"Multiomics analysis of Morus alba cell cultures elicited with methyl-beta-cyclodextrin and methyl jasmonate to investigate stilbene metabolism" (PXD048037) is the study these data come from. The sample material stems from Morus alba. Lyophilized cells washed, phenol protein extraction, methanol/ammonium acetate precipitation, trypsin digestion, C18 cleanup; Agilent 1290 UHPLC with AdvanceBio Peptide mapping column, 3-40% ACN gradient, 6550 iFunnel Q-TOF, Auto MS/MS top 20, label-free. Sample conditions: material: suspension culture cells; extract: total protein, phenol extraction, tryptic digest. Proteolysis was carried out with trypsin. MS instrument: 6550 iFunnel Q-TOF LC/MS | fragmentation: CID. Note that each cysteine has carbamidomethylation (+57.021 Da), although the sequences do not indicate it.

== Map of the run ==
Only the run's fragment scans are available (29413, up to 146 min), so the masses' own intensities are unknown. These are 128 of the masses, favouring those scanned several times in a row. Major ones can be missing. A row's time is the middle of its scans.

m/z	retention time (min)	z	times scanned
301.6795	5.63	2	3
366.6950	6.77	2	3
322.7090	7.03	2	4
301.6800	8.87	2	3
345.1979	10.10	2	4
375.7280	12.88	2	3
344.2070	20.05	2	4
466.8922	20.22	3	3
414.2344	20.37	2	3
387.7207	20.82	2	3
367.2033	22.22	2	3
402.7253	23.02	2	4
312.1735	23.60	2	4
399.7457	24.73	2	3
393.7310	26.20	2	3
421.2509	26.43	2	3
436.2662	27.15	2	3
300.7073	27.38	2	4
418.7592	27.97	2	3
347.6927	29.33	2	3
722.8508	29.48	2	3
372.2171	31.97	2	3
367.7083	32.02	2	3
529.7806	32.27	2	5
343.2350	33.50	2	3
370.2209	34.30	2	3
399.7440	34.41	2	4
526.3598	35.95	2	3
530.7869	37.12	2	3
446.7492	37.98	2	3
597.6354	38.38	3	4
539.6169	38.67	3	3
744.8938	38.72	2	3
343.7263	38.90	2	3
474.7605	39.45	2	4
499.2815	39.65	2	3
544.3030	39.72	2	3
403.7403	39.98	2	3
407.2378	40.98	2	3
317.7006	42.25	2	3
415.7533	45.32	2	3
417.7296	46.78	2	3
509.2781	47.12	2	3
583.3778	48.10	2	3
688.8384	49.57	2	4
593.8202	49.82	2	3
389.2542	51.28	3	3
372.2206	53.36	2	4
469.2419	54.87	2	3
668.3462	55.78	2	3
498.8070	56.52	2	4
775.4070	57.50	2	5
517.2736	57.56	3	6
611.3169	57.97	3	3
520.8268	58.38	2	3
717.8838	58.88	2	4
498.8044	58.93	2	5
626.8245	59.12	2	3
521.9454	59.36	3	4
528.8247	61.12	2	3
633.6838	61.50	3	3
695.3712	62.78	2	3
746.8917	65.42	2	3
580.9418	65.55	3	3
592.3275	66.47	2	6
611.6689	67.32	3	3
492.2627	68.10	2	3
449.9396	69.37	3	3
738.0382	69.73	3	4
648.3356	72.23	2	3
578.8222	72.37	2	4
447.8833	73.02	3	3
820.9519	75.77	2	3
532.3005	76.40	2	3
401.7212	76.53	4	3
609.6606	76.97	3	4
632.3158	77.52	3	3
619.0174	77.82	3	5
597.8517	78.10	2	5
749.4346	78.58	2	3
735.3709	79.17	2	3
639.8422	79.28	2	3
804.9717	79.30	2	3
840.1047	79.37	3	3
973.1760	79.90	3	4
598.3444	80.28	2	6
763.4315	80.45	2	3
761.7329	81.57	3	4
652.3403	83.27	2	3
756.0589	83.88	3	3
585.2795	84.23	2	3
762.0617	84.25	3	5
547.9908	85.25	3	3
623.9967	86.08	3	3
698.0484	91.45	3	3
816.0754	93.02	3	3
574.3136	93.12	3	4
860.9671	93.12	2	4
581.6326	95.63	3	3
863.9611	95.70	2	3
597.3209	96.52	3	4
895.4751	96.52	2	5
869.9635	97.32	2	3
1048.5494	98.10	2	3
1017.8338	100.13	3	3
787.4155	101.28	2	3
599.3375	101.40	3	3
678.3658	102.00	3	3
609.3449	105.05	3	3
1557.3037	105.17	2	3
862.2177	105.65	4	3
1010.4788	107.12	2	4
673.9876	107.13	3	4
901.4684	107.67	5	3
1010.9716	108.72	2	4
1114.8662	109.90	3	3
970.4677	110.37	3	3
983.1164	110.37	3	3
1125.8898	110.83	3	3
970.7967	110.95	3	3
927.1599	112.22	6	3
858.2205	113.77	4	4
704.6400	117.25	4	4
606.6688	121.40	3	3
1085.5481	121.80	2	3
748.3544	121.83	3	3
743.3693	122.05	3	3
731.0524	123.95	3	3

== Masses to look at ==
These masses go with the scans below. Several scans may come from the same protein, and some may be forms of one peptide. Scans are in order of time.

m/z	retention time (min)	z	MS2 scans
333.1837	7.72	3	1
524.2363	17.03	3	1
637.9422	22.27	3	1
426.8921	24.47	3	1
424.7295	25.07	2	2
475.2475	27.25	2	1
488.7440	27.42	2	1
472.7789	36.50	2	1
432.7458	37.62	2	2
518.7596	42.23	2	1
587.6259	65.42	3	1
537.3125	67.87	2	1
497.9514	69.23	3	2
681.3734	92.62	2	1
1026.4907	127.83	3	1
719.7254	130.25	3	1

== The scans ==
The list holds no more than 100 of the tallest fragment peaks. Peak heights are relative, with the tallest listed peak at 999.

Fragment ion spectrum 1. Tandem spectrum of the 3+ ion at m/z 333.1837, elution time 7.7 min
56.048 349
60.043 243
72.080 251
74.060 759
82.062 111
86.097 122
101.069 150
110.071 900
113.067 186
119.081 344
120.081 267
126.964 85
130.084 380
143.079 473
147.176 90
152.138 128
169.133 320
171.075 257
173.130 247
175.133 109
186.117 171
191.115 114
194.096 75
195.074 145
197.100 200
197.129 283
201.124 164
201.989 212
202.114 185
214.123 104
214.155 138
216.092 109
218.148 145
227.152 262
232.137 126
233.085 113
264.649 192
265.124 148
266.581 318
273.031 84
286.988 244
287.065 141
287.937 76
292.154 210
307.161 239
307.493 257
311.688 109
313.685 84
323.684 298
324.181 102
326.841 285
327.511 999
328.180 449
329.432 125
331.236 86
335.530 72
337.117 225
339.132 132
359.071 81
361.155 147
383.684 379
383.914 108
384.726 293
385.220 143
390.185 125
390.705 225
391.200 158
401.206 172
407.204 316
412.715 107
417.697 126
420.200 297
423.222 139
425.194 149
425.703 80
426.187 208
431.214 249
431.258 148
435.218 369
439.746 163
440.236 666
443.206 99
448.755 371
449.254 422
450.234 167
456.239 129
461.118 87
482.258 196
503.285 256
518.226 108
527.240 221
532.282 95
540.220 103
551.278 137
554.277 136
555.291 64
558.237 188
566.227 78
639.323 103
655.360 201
Interpretation: TQLSHNVAK (leaning, 75%)
Identified fragments: 72.080 -> Imm-V | 74.060 -> y1(2+) | 86.097 -> Imm-L/I | 110.071 -> Imm-H | 130.084 -> y1-NH3 | 201.124 -> y2-NH3 | 218.148 -> y2 | 327.511 -> p-NH3(3+) | 328.180 -> y6(2+) | 384.726 -> y7(2+) | 390.705 -> b7(2+) | 431.258 -> y4 | 439.746 -> y8-H2O(2+) | 440.236 -> y8-NH3(2+) | 448.755 -> y8(2+) | 449.254 -> y8(2+) 13C | 655.360 -> y6

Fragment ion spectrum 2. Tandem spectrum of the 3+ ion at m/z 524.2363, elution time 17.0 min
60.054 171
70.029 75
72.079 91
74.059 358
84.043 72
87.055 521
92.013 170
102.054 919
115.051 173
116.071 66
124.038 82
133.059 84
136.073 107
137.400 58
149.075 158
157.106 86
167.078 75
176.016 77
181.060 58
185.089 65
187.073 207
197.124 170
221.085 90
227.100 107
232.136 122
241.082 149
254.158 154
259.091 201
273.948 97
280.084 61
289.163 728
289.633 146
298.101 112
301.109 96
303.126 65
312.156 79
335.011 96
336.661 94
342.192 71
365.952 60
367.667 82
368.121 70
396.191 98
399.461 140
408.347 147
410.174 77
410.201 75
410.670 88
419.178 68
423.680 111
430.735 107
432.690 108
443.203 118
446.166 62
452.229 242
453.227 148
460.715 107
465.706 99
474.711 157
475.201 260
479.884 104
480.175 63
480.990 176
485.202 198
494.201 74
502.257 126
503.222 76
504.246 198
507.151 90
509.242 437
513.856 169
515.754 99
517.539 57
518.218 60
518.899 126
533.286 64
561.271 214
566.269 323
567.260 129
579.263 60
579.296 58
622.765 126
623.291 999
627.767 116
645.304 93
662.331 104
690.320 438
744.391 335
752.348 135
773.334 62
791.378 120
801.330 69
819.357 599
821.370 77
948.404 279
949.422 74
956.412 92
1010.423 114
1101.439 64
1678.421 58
Interpretation: RPSYGEEEGGGYGGR (confident, 99%)
Identified fragments: 84.043 -> Imm-E-H2O | 102.054 -> Imm-E | 136.073 -> Imm-Y | 232.136 -> y2 | 254.158 -> b2 | 289.163 -> y3 | 336.661 -> b6-H2O(2+) | 367.667 -> y8-H2O(2+) | 452.229 -> y4 | 465.706 -> b8-H2O(2+) | 474.711 -> b8(2+) | 503.222 -> b9(2+) | 509.242 -> y5 | 533.286 -> a5 | 561.271 -> b5 | 566.269 -> y6 | 623.291 -> y7 | 662.331 -> a6 | 690.320 -> b6 | 819.357 -> b7 | 948.404 -> b8 | 1010.423 -> y10 | 1101.439 -> b11-H2O

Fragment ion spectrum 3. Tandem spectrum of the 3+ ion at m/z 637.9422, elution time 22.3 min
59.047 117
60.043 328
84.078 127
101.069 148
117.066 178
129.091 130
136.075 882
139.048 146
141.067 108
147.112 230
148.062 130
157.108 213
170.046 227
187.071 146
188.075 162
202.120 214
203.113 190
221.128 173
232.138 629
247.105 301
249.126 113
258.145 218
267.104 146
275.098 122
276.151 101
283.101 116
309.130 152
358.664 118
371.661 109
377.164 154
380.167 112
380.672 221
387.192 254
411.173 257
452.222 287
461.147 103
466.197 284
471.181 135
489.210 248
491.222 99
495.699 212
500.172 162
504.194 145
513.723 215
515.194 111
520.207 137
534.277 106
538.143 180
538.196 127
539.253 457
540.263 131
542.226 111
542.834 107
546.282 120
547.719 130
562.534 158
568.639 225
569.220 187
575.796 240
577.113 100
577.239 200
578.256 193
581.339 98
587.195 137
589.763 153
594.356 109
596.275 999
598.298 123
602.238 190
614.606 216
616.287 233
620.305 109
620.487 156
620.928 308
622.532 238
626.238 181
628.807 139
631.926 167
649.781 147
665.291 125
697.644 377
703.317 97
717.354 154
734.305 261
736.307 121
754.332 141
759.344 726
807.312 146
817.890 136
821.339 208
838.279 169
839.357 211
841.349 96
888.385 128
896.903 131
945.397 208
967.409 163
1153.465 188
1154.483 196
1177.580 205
Interpretation: KN(+0.98)EYESSQGEYGSGYGR (fairly confident, 90%)
Identified fragments: 60.043 -> Imm-S | 101.069 -> Imm-Q | 136.075 -> Imm-Y | 157.108 -> y1-H2O | 232.138 -> y2 | 371.661 -> y7-NH3(2+) | 411.173 -> b7-H2O(2+) | 452.222 -> y4 | 504.194 -> b9-NH3(2+) | 539.253 -> y5 | 577.239 -> b10(2+) | 596.275 -> y6 | 631.926 -> p-H2O(3+) | 734.305 -> b6-H2O | 759.344 -> y7 | 821.339 -> b7-H2O | 839.357 -> b7 | 888.385 -> y8 | 945.397 -> y9 | 967.409 -> b8 | 1153.465 -> b10

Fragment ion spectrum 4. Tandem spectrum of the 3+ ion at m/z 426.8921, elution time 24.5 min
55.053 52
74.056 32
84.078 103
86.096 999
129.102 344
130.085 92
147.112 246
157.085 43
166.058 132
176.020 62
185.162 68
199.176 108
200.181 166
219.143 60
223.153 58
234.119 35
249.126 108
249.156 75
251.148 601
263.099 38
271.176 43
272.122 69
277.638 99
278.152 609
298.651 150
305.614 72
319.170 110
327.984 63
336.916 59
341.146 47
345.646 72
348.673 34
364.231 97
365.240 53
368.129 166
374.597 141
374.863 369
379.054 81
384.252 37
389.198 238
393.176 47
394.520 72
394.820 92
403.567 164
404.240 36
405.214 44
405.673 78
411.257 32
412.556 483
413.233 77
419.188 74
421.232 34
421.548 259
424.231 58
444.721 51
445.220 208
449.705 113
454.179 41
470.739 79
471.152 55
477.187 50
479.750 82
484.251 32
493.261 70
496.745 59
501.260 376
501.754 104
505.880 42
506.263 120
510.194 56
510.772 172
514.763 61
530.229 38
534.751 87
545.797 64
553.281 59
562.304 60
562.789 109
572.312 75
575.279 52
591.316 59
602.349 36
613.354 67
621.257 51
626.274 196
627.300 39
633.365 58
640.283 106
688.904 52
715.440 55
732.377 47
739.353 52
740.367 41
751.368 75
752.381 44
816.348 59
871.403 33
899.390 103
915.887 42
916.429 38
Interpretation: IHIVK(+43.01)DHDMK (leaning, 80%)
Identified fragments: 86.096 -> Imm-L/I | 129.102 -> y1-H2O | 130.085 -> y1-NH3 | 147.112 -> y1 | 223.153 -> a2 | 251.148 -> b2 | 278.152 -> y2 | 364.231 -> b3 | 393.176 -> y3 | 449.705 -> y7-NH3(2+) | 501.260 -> b8(2+) | 514.763 -> y8(2+) | 530.229 -> y4 | 816.348 -> y6

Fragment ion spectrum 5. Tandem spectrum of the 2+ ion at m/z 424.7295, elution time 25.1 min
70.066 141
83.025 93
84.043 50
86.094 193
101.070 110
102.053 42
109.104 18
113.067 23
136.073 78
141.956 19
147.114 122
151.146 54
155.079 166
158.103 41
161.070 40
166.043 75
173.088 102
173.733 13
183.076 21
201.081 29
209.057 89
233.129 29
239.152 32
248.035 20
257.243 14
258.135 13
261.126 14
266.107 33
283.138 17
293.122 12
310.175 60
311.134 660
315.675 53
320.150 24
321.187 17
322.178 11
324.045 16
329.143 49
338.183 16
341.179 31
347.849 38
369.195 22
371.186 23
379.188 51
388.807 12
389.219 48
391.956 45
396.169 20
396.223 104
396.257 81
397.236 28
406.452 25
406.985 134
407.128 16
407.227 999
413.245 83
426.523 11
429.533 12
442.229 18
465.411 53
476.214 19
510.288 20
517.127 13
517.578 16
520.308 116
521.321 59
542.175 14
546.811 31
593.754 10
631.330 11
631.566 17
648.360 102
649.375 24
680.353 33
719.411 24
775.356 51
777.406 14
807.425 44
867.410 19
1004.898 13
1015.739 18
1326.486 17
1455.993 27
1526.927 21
Interpretation: EAQIPYK (confident, 99%)
Identified fragments: 70.066 -> Imm-P | 84.043 -> Imm-E-H2O | 86.094 -> Imm-L/I | 101.070 -> Imm-Q | 147.114 -> y1 | 183.076 -> b2-H2O | 310.175 -> y2 | 311.134 -> b3-H2O | 329.143 -> b3 | 389.219 -> y3-H2O | 407.227 -> y3 | 442.229 -> b4 | 520.308 -> y4 | 648.360 -> y5 | 719.411 -> y6

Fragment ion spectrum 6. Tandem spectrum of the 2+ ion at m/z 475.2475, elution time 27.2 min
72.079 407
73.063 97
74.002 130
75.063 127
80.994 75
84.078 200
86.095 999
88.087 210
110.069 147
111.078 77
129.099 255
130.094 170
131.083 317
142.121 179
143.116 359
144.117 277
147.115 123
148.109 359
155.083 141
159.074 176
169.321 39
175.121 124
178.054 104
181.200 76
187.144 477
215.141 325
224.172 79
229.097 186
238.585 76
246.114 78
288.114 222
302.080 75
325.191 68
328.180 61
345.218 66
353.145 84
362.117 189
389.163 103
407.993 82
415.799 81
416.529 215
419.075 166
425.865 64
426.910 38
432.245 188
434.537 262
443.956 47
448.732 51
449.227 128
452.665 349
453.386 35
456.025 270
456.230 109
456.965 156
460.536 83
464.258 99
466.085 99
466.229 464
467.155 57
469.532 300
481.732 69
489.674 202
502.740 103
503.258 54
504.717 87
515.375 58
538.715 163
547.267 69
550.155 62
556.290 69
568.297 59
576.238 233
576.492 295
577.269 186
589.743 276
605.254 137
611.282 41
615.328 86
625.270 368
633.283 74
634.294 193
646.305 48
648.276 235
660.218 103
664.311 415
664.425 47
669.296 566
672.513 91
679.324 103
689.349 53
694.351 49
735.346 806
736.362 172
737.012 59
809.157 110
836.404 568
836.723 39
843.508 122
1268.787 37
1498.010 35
Interpretation: ITASELCR (fairly confident, 90%)
Identified fragments: 86.095 -> Imm-L/I | 175.121 -> y1 | 187.144 -> a2 | 215.141 -> b2 | 466.229 -> p-H2O(2+) | 577.269 -> y4 | 615.328 -> b6 | 646.305 -> y5-H2O | 664.311 -> y5 | 735.346 -> y6 | 836.404 -> y7

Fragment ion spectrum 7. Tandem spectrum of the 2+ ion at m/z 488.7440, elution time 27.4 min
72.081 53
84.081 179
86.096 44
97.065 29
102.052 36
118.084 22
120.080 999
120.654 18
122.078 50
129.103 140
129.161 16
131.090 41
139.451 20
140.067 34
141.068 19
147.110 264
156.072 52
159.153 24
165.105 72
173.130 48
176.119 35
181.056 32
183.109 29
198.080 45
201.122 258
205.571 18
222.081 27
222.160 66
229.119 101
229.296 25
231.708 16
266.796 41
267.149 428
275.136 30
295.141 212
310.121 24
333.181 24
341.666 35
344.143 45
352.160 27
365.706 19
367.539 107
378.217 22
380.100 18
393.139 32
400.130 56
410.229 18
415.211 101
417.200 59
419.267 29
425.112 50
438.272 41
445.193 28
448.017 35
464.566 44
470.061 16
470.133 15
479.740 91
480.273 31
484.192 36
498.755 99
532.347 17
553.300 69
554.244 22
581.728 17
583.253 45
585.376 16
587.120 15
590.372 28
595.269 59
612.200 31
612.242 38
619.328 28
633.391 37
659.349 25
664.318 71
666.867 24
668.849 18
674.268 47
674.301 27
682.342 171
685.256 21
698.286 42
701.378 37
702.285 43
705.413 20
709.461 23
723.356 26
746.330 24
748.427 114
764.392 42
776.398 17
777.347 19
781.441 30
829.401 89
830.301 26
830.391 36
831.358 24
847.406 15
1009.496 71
Interpretation: FFEDYKK (confident, 99%)
Identified fragments: 84.081 -> Imm-K-NH3 | 120.080 -> Imm-F | 129.103 -> y1-H2O | 147.110 -> y1 | 267.149 -> a2 | 295.141 -> b2 | 415.211 -> y6(2+) | 438.272 -> y3 | 479.740 -> p-H2O(2+) | 553.300 -> y4 | 664.318 -> y5-H2O | 682.342 -> y5 | 702.285 -> b5 | 829.401 -> y6

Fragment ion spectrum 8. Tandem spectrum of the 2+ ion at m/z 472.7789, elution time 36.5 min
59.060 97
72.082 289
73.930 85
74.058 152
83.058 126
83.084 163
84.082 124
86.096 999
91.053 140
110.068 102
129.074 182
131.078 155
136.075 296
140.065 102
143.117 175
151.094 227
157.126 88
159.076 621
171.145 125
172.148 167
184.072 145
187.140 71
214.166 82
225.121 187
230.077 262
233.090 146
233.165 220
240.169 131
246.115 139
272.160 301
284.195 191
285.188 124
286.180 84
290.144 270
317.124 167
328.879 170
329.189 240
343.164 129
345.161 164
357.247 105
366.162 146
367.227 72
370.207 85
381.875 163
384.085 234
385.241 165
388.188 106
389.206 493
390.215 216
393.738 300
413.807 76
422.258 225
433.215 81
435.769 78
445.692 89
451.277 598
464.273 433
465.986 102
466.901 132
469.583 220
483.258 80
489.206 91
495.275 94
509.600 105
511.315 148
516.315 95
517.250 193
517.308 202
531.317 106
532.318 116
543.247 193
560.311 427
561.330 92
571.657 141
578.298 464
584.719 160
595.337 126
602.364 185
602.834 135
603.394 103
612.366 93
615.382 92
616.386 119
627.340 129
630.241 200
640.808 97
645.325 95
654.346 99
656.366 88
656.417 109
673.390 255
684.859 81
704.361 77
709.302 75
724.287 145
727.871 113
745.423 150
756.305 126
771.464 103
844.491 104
Interpretation: TGLIK(+43.01)VDR (fairly confident, 90%)
Identified fragments: 72.082 -> Imm-V | 74.058 -> a1 | 86.096 -> Imm-L/I | 131.078 -> a2 | 159.076 -> b2 | 272.160 -> b3 | 284.195 -> int. GLI | 290.144 -> y2 | 357.247 -> a4 | 367.227 -> b4-H2O | 385.241 -> b4 | 389.206 -> y3 | 393.738 -> y6(2+) | 422.258 -> y7(2+) | 464.273 -> p-NH3(2+) | 560.311 -> y4 | 656.366 -> y5-NH3 | 673.390 -> y5

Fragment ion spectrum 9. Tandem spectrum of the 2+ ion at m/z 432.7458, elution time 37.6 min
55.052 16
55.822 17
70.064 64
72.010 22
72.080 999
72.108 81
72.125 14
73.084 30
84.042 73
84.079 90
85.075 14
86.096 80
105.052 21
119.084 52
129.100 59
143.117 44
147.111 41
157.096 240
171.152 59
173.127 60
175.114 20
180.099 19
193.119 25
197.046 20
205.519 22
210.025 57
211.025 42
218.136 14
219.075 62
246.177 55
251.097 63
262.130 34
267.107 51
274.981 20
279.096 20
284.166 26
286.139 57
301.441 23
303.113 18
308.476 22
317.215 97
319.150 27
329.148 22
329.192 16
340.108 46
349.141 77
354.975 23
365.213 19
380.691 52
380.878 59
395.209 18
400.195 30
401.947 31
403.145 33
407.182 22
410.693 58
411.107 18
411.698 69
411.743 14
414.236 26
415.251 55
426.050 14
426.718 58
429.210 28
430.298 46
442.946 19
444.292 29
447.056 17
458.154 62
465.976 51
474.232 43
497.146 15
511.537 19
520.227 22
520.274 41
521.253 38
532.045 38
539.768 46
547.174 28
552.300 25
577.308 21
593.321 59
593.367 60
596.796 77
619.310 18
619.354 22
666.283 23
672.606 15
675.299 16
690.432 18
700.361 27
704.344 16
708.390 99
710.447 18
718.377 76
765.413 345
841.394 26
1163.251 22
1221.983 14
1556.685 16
Interpretation: VGDYLAVK (confident, 99%)
Identified fragments: 72.080 -> Imm-V | 73.084 -> Imm-V 13C | 84.079 -> Imm-K-NH3 | 86.096 -> Imm-L/I | 129.100 -> a2 | 147.111 -> y1 | 157.096 -> b2 | 246.177 -> y2 | 279.096 -> int. DY | 317.215 -> y3 | 430.298 -> y4 | 593.367 -> y5 | 619.310 -> b6 | 700.361 -> b7-H2O | 708.390 -> y6 | 718.377 -> b7 | 765.413 -> y7

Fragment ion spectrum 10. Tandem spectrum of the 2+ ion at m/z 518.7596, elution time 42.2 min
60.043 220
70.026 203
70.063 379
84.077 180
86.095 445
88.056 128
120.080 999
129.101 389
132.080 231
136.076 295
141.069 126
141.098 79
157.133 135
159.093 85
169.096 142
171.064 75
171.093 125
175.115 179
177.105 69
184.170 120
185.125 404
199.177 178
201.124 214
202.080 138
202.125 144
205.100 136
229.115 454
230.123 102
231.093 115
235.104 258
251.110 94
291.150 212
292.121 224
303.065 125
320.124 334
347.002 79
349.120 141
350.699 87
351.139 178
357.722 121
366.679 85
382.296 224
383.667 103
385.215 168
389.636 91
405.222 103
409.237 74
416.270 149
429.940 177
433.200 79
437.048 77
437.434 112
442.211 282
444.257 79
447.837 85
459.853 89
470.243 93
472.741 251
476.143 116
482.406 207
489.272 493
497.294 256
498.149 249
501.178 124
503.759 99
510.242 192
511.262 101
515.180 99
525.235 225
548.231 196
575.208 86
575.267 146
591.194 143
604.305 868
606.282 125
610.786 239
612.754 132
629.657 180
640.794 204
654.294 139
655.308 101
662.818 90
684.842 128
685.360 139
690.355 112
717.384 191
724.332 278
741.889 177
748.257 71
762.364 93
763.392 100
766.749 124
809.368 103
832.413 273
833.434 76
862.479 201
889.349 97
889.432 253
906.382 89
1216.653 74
Interpretation: FGDLDSNLR (confident, 99%)
Identified fragments: 60.043 -> Imm-S | 86.095 -> Imm-L/I | 120.080 -> Imm-F | 175.115 -> y1 | 177.105 -> a2 | 205.100 -> b2 | 320.124 -> b3 | 385.215 -> y3-NH3 | 433.200 -> b4 | 489.272 -> y4 | 510.242 -> p-NH3(2+) | 548.231 -> b5 | 604.305 -> y5 | 717.384 -> y6 | 832.413 -> y7 | 889.432 -> y8

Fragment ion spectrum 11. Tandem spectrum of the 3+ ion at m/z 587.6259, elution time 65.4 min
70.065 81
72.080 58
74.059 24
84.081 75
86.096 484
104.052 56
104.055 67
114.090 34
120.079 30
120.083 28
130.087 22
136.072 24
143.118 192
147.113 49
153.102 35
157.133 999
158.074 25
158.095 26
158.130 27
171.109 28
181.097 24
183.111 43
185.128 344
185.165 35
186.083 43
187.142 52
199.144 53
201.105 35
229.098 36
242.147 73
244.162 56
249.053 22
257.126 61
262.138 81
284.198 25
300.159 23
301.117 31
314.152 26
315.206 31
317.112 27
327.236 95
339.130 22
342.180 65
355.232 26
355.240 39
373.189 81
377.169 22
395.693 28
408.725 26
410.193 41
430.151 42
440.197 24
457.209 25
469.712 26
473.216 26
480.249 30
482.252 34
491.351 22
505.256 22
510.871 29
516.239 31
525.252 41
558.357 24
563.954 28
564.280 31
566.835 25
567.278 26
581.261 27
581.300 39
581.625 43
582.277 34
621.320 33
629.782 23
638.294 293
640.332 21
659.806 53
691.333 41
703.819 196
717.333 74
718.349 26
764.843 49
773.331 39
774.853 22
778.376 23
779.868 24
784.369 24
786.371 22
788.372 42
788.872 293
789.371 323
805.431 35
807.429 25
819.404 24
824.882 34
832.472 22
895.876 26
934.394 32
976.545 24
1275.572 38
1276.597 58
Interpretation: AIGLMPMIDQGEKDDK (tentative, 50%); else AIGLMPMLDQGEKDDK (tentative, 50%)
Identified fragments for the first candidate: 70.065 -> Imm-P | 74.059 -> y1(2+) | 84.081 -> Imm-K-NH3 | 86.096 -> Imm-L/I | 104.052 -> Imm-M | 130.087 -> y1-NH3 | 147.113 -> y1 | 157.133 -> a2 | 185.128 -> b2 | 201.105 -> int. MP-CO | 229.098 -> int. MP | 242.147 -> b3 | 262.138 -> y2 | 327.236 -> a4 | 342.180 -> int. LMP | 355.232 -> b4 | 377.169 -> y3 | 410.193 -> y7(2+) | 430.151 -> int. DQGE | 457.209 -> int. PMID | 505.256 -> y4 | 581.261 -> y10-NH3(2+) | 581.625 -> p-H2O(3+) | 629.782 -> y11-NH3(2+) | 638.294 -> y11(2+) | 691.333 -> y6 | 703.819 -> y12(2+) | 779.868 -> y14-H2O(2+) | 788.872 -> y14(2+) | 789.371 -> y14(2+) 13C | 934.394 -> y8 | 1275.572 -> y11

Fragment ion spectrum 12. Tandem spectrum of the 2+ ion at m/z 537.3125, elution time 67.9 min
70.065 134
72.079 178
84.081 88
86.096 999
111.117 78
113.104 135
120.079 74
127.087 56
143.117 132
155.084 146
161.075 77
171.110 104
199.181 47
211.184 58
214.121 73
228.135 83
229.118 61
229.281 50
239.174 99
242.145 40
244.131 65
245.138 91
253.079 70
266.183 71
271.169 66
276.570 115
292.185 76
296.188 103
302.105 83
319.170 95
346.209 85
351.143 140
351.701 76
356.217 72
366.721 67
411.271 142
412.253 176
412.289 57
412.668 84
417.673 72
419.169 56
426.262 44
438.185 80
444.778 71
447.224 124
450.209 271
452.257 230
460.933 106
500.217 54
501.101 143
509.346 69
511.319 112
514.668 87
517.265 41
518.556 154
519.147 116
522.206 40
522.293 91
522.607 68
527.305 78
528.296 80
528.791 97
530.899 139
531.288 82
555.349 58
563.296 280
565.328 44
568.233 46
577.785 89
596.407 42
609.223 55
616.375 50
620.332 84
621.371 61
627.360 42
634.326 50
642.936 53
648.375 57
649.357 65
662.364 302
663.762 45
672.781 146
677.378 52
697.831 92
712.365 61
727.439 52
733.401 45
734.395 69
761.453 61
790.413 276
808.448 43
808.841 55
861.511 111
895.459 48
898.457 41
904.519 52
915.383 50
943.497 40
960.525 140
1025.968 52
Interpretation: LGLGAVIMGSR (confident, 99%)
Identified fragments: 72.079 -> Imm-V | 86.096 -> Imm-L/I | 143.117 -> a2 | 171.110 -> b2 | 266.183 -> b3-H2O | 319.170 -> y3 | 412.253 -> b5 | 450.209 -> y4 | 452.257 -> y9(2+) | 511.319 -> b6 | 528.296 -> p-H2O(2+) | 528.791 -> p-NH3(2+) | 563.296 -> y5 | 662.364 -> y6 | 733.401 -> y7 | 790.413 -> y8 | 943.497 -> y10-NH3 | 960.525 -> y10

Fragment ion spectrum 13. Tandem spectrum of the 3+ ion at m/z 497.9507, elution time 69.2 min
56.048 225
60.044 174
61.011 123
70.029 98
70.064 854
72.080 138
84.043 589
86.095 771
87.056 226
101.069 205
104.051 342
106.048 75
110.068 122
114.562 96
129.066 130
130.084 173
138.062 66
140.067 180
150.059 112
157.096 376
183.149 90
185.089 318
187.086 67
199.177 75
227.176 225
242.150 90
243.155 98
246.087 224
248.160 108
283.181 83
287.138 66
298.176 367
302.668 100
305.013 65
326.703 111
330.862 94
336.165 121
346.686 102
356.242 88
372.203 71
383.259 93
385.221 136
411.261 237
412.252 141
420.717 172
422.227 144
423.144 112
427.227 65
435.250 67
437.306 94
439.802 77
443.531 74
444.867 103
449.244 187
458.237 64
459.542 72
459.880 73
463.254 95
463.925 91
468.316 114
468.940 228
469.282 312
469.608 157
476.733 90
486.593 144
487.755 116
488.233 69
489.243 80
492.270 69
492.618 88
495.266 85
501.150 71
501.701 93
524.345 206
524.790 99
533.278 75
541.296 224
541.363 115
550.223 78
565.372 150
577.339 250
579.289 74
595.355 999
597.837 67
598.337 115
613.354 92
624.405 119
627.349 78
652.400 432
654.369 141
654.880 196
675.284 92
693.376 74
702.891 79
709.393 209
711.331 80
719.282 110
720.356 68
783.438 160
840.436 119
Interpretation: none found

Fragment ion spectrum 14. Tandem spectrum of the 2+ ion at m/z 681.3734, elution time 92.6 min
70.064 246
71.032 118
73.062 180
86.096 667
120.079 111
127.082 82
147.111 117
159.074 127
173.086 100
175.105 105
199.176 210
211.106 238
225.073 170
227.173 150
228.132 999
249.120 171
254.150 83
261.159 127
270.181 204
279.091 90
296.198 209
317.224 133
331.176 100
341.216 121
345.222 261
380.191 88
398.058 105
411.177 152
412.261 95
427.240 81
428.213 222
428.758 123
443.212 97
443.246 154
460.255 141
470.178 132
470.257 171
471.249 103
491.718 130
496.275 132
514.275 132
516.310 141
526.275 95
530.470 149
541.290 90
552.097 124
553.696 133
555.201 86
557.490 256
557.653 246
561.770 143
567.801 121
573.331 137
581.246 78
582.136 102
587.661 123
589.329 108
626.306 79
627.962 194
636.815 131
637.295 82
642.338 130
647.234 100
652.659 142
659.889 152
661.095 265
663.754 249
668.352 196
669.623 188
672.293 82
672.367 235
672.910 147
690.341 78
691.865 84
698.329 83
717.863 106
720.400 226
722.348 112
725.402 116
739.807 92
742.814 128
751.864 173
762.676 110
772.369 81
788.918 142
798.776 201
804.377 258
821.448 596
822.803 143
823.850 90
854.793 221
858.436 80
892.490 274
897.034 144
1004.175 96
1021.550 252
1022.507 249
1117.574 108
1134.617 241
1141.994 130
Interpretation: LNIEATFLDGLR (confident, 99%)
Identified fragments: 86.096 -> Imm-L/I | 120.079 -> Imm-F | 211.106 -> b2-NH3 | 228.132 -> b2 | 341.216 -> b3 | 345.222 -> y3 | 428.213 -> int. NIEA | 460.255 -> y4 | 470.257 -> b4 | 541.290 -> b5 | 567.801 -> y10(2+) | 573.331 -> y5 | 642.338 -> b6 | 672.367 -> p-H2O(2+) | 720.400 -> y6 | 772.369 -> b7-NH3 | 821.448 -> y7 | 892.490 -> y8 | 1117.574 -> y10-NH3 | 1134.617 -> y10

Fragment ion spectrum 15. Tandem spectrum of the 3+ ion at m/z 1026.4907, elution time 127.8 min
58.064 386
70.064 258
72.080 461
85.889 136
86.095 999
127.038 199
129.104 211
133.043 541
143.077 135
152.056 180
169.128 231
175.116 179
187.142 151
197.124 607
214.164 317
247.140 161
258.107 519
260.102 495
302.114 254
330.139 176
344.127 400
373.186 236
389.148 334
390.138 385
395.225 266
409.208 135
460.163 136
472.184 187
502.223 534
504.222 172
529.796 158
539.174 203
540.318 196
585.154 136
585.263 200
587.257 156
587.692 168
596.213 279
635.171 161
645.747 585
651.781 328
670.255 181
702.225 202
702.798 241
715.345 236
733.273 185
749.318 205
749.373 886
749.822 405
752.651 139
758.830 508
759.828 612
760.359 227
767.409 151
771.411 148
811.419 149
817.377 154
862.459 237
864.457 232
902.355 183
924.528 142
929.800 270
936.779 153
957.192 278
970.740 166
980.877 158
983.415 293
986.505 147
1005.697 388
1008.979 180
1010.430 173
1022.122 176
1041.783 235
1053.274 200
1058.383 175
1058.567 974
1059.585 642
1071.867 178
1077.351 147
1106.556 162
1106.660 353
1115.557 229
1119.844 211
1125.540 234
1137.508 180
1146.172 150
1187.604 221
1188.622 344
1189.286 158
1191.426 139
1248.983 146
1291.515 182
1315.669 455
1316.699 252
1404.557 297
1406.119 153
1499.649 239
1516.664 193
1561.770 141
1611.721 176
Interpretation: TLCEDNDPMDVLVLM(+15.99)QEPVLPGCFLR (fairly confident, 90%)
Identified fragments: 70.064 -> Imm-P | 72.080 -> Imm-V | 86.095 -> Imm-L/I | 133.043 -> Imm-C(cam) | 175.116 -> y1 | 187.142 -> a2 | 197.124 -> b2-H2O | 504.222 -> b4 | 529.796 -> y9(2+) | 733.273 -> b6 | 749.373 -> y6 | 862.459 -> y7 | 1058.383 -> b9-H2O | 1058.567 -> y9 | 1106.556 -> y19-H2O(2+) | 1115.557 -> y19(2+) | 1187.604 -> y10 | 1191.426 -> b10 | 1315.669 -> y11

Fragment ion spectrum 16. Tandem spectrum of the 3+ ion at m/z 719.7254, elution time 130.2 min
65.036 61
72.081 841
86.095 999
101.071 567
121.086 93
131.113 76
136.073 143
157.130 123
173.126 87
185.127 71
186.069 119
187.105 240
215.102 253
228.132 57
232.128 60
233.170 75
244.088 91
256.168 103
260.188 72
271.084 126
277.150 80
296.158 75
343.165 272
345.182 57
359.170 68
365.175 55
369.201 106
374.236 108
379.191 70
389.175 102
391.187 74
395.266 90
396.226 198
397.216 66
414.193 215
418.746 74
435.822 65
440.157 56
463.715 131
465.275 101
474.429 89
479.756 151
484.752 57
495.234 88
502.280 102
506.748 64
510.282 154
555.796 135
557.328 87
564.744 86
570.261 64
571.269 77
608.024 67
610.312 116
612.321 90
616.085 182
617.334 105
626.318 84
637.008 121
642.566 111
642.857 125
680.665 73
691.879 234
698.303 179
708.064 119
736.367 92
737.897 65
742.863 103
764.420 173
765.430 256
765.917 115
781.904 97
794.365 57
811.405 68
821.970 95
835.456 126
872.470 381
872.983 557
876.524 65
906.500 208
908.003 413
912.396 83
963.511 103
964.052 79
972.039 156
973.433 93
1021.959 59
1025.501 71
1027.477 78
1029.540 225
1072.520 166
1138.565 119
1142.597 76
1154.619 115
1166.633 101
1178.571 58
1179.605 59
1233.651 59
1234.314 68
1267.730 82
Interpretation: VDQATLFDLILAANYLNIK plus a sodium ion in place of a proton (+21.982 Da), site not determined (fairly confident, 90%)
Identified fragments: 72.081 -> Imm-V | 86.095 -> Imm-L/I | 101.071 -> Imm-Q | 136.073 -> Imm-Y | 185.127 -> int. LA | 187.105 -> a2 | 215.102 -> b2 | 228.132 -> int. LN | 277.150 -> int. YL | 343.165 -> b3 | 374.236 -> y3 | 414.193 -> b4 | 610.312 -> b6-H2O | 691.879 -> y12(2+) | 764.420 -> y6 | 765.430 -> y13(2+) | 821.970 -> y14(2+) | 835.456 -> y7 | 872.470 -> y15(2+) | 906.500 -> y8 | 908.003 -> y16(2+) | 912.396 -> b8 | 963.511 -> y17-NH3(2+) | 972.039 -> y17(2+) | 1025.501 -> b9 | 1029.540 -> y18(2+) | 1138.565 -> b10 | 1233.651 -> b11-H2O

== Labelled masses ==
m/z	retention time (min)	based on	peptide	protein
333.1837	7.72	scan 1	TQLSHNVAK (uncertain)	NADH-cytochrome b5 reductase (W9QYB4), if the peptide is right
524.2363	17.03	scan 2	RPSYGEEEGGGYGGR	Pro-resilin (W9QPR4)
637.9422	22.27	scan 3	KN(+0.98)EYESSQGEYGSGYGR	Pro-resilin (W9QPR4)
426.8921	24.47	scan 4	IHIVK(+43.01)DHDMK (uncertain)	UspA domain-containing protein (W9SF43), if the peptide is right
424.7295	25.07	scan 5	EAQIPYK	UspA domain-containing protein (W9SF43)
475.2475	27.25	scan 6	ITASELCR	acetyl-CoA carboxytransferase (W9RPK5)
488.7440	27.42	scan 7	FFEDYKK	inorganic diphosphatase (W9RSX5)
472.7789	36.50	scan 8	TGLIK(+43.01)VDR	inorganic diphosphatase (W9RSX5)
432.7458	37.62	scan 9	VGDYLAVK	NADH-cytochrome b5 reductase (W9QYB4)
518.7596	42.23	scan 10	FGDLDSNLR	acetyl-CoA carboxytransferase (W9RPK5)
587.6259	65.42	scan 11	AIGLMPMIDQGEKDDK (I or L uncertain)	inorganic diphosphatase (W9RSX5)
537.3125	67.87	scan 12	LGLGAVIMGSR	a variant or close relative of UspA domain-containing protein (W9SF43)
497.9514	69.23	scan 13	unknown	-
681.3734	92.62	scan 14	LNIEATFLDGLR	acetylglutamate kinase (W9QZE4)
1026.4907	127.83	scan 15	TLCEDNDPMDVLVLM(+15.99)QEPVLPGCFLR	a variant or close relative of inorganic diphosphatase (W9RSX5)
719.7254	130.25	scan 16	VDQATLFDLILAANYLNIK + a sodium ion in place of a proton (+21.982 Da) (site open)	SKP1-like protein (W9QZI9)

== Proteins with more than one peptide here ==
- Scans 2 and 3: 2 peptides of Pro-resilin (L484_013569, W9QPR4, Morus notabilis). These scans cover residues 157-173 and 238-252 of its 395 residues.
- Scans 5 and 12: 2 peptides of UspA domain-containing protein (L484_000044, W9SF43, Morus notabilis) or of its close relatives. Scan 4 may belong here too.
- Scans 6 and 10: 2 peptides of acetyl-CoA carboxytransferase (L484_023614, W9RPK5, Morus notabilis). These scans cover residues 338-345 and 601-609 of its 767 residues.
- Scans 7, 8, 11 and 15: 4 peptides of inorganic diphosphatase (L484_008915, W9RSX5, Morus notabilis) or of its close relatives.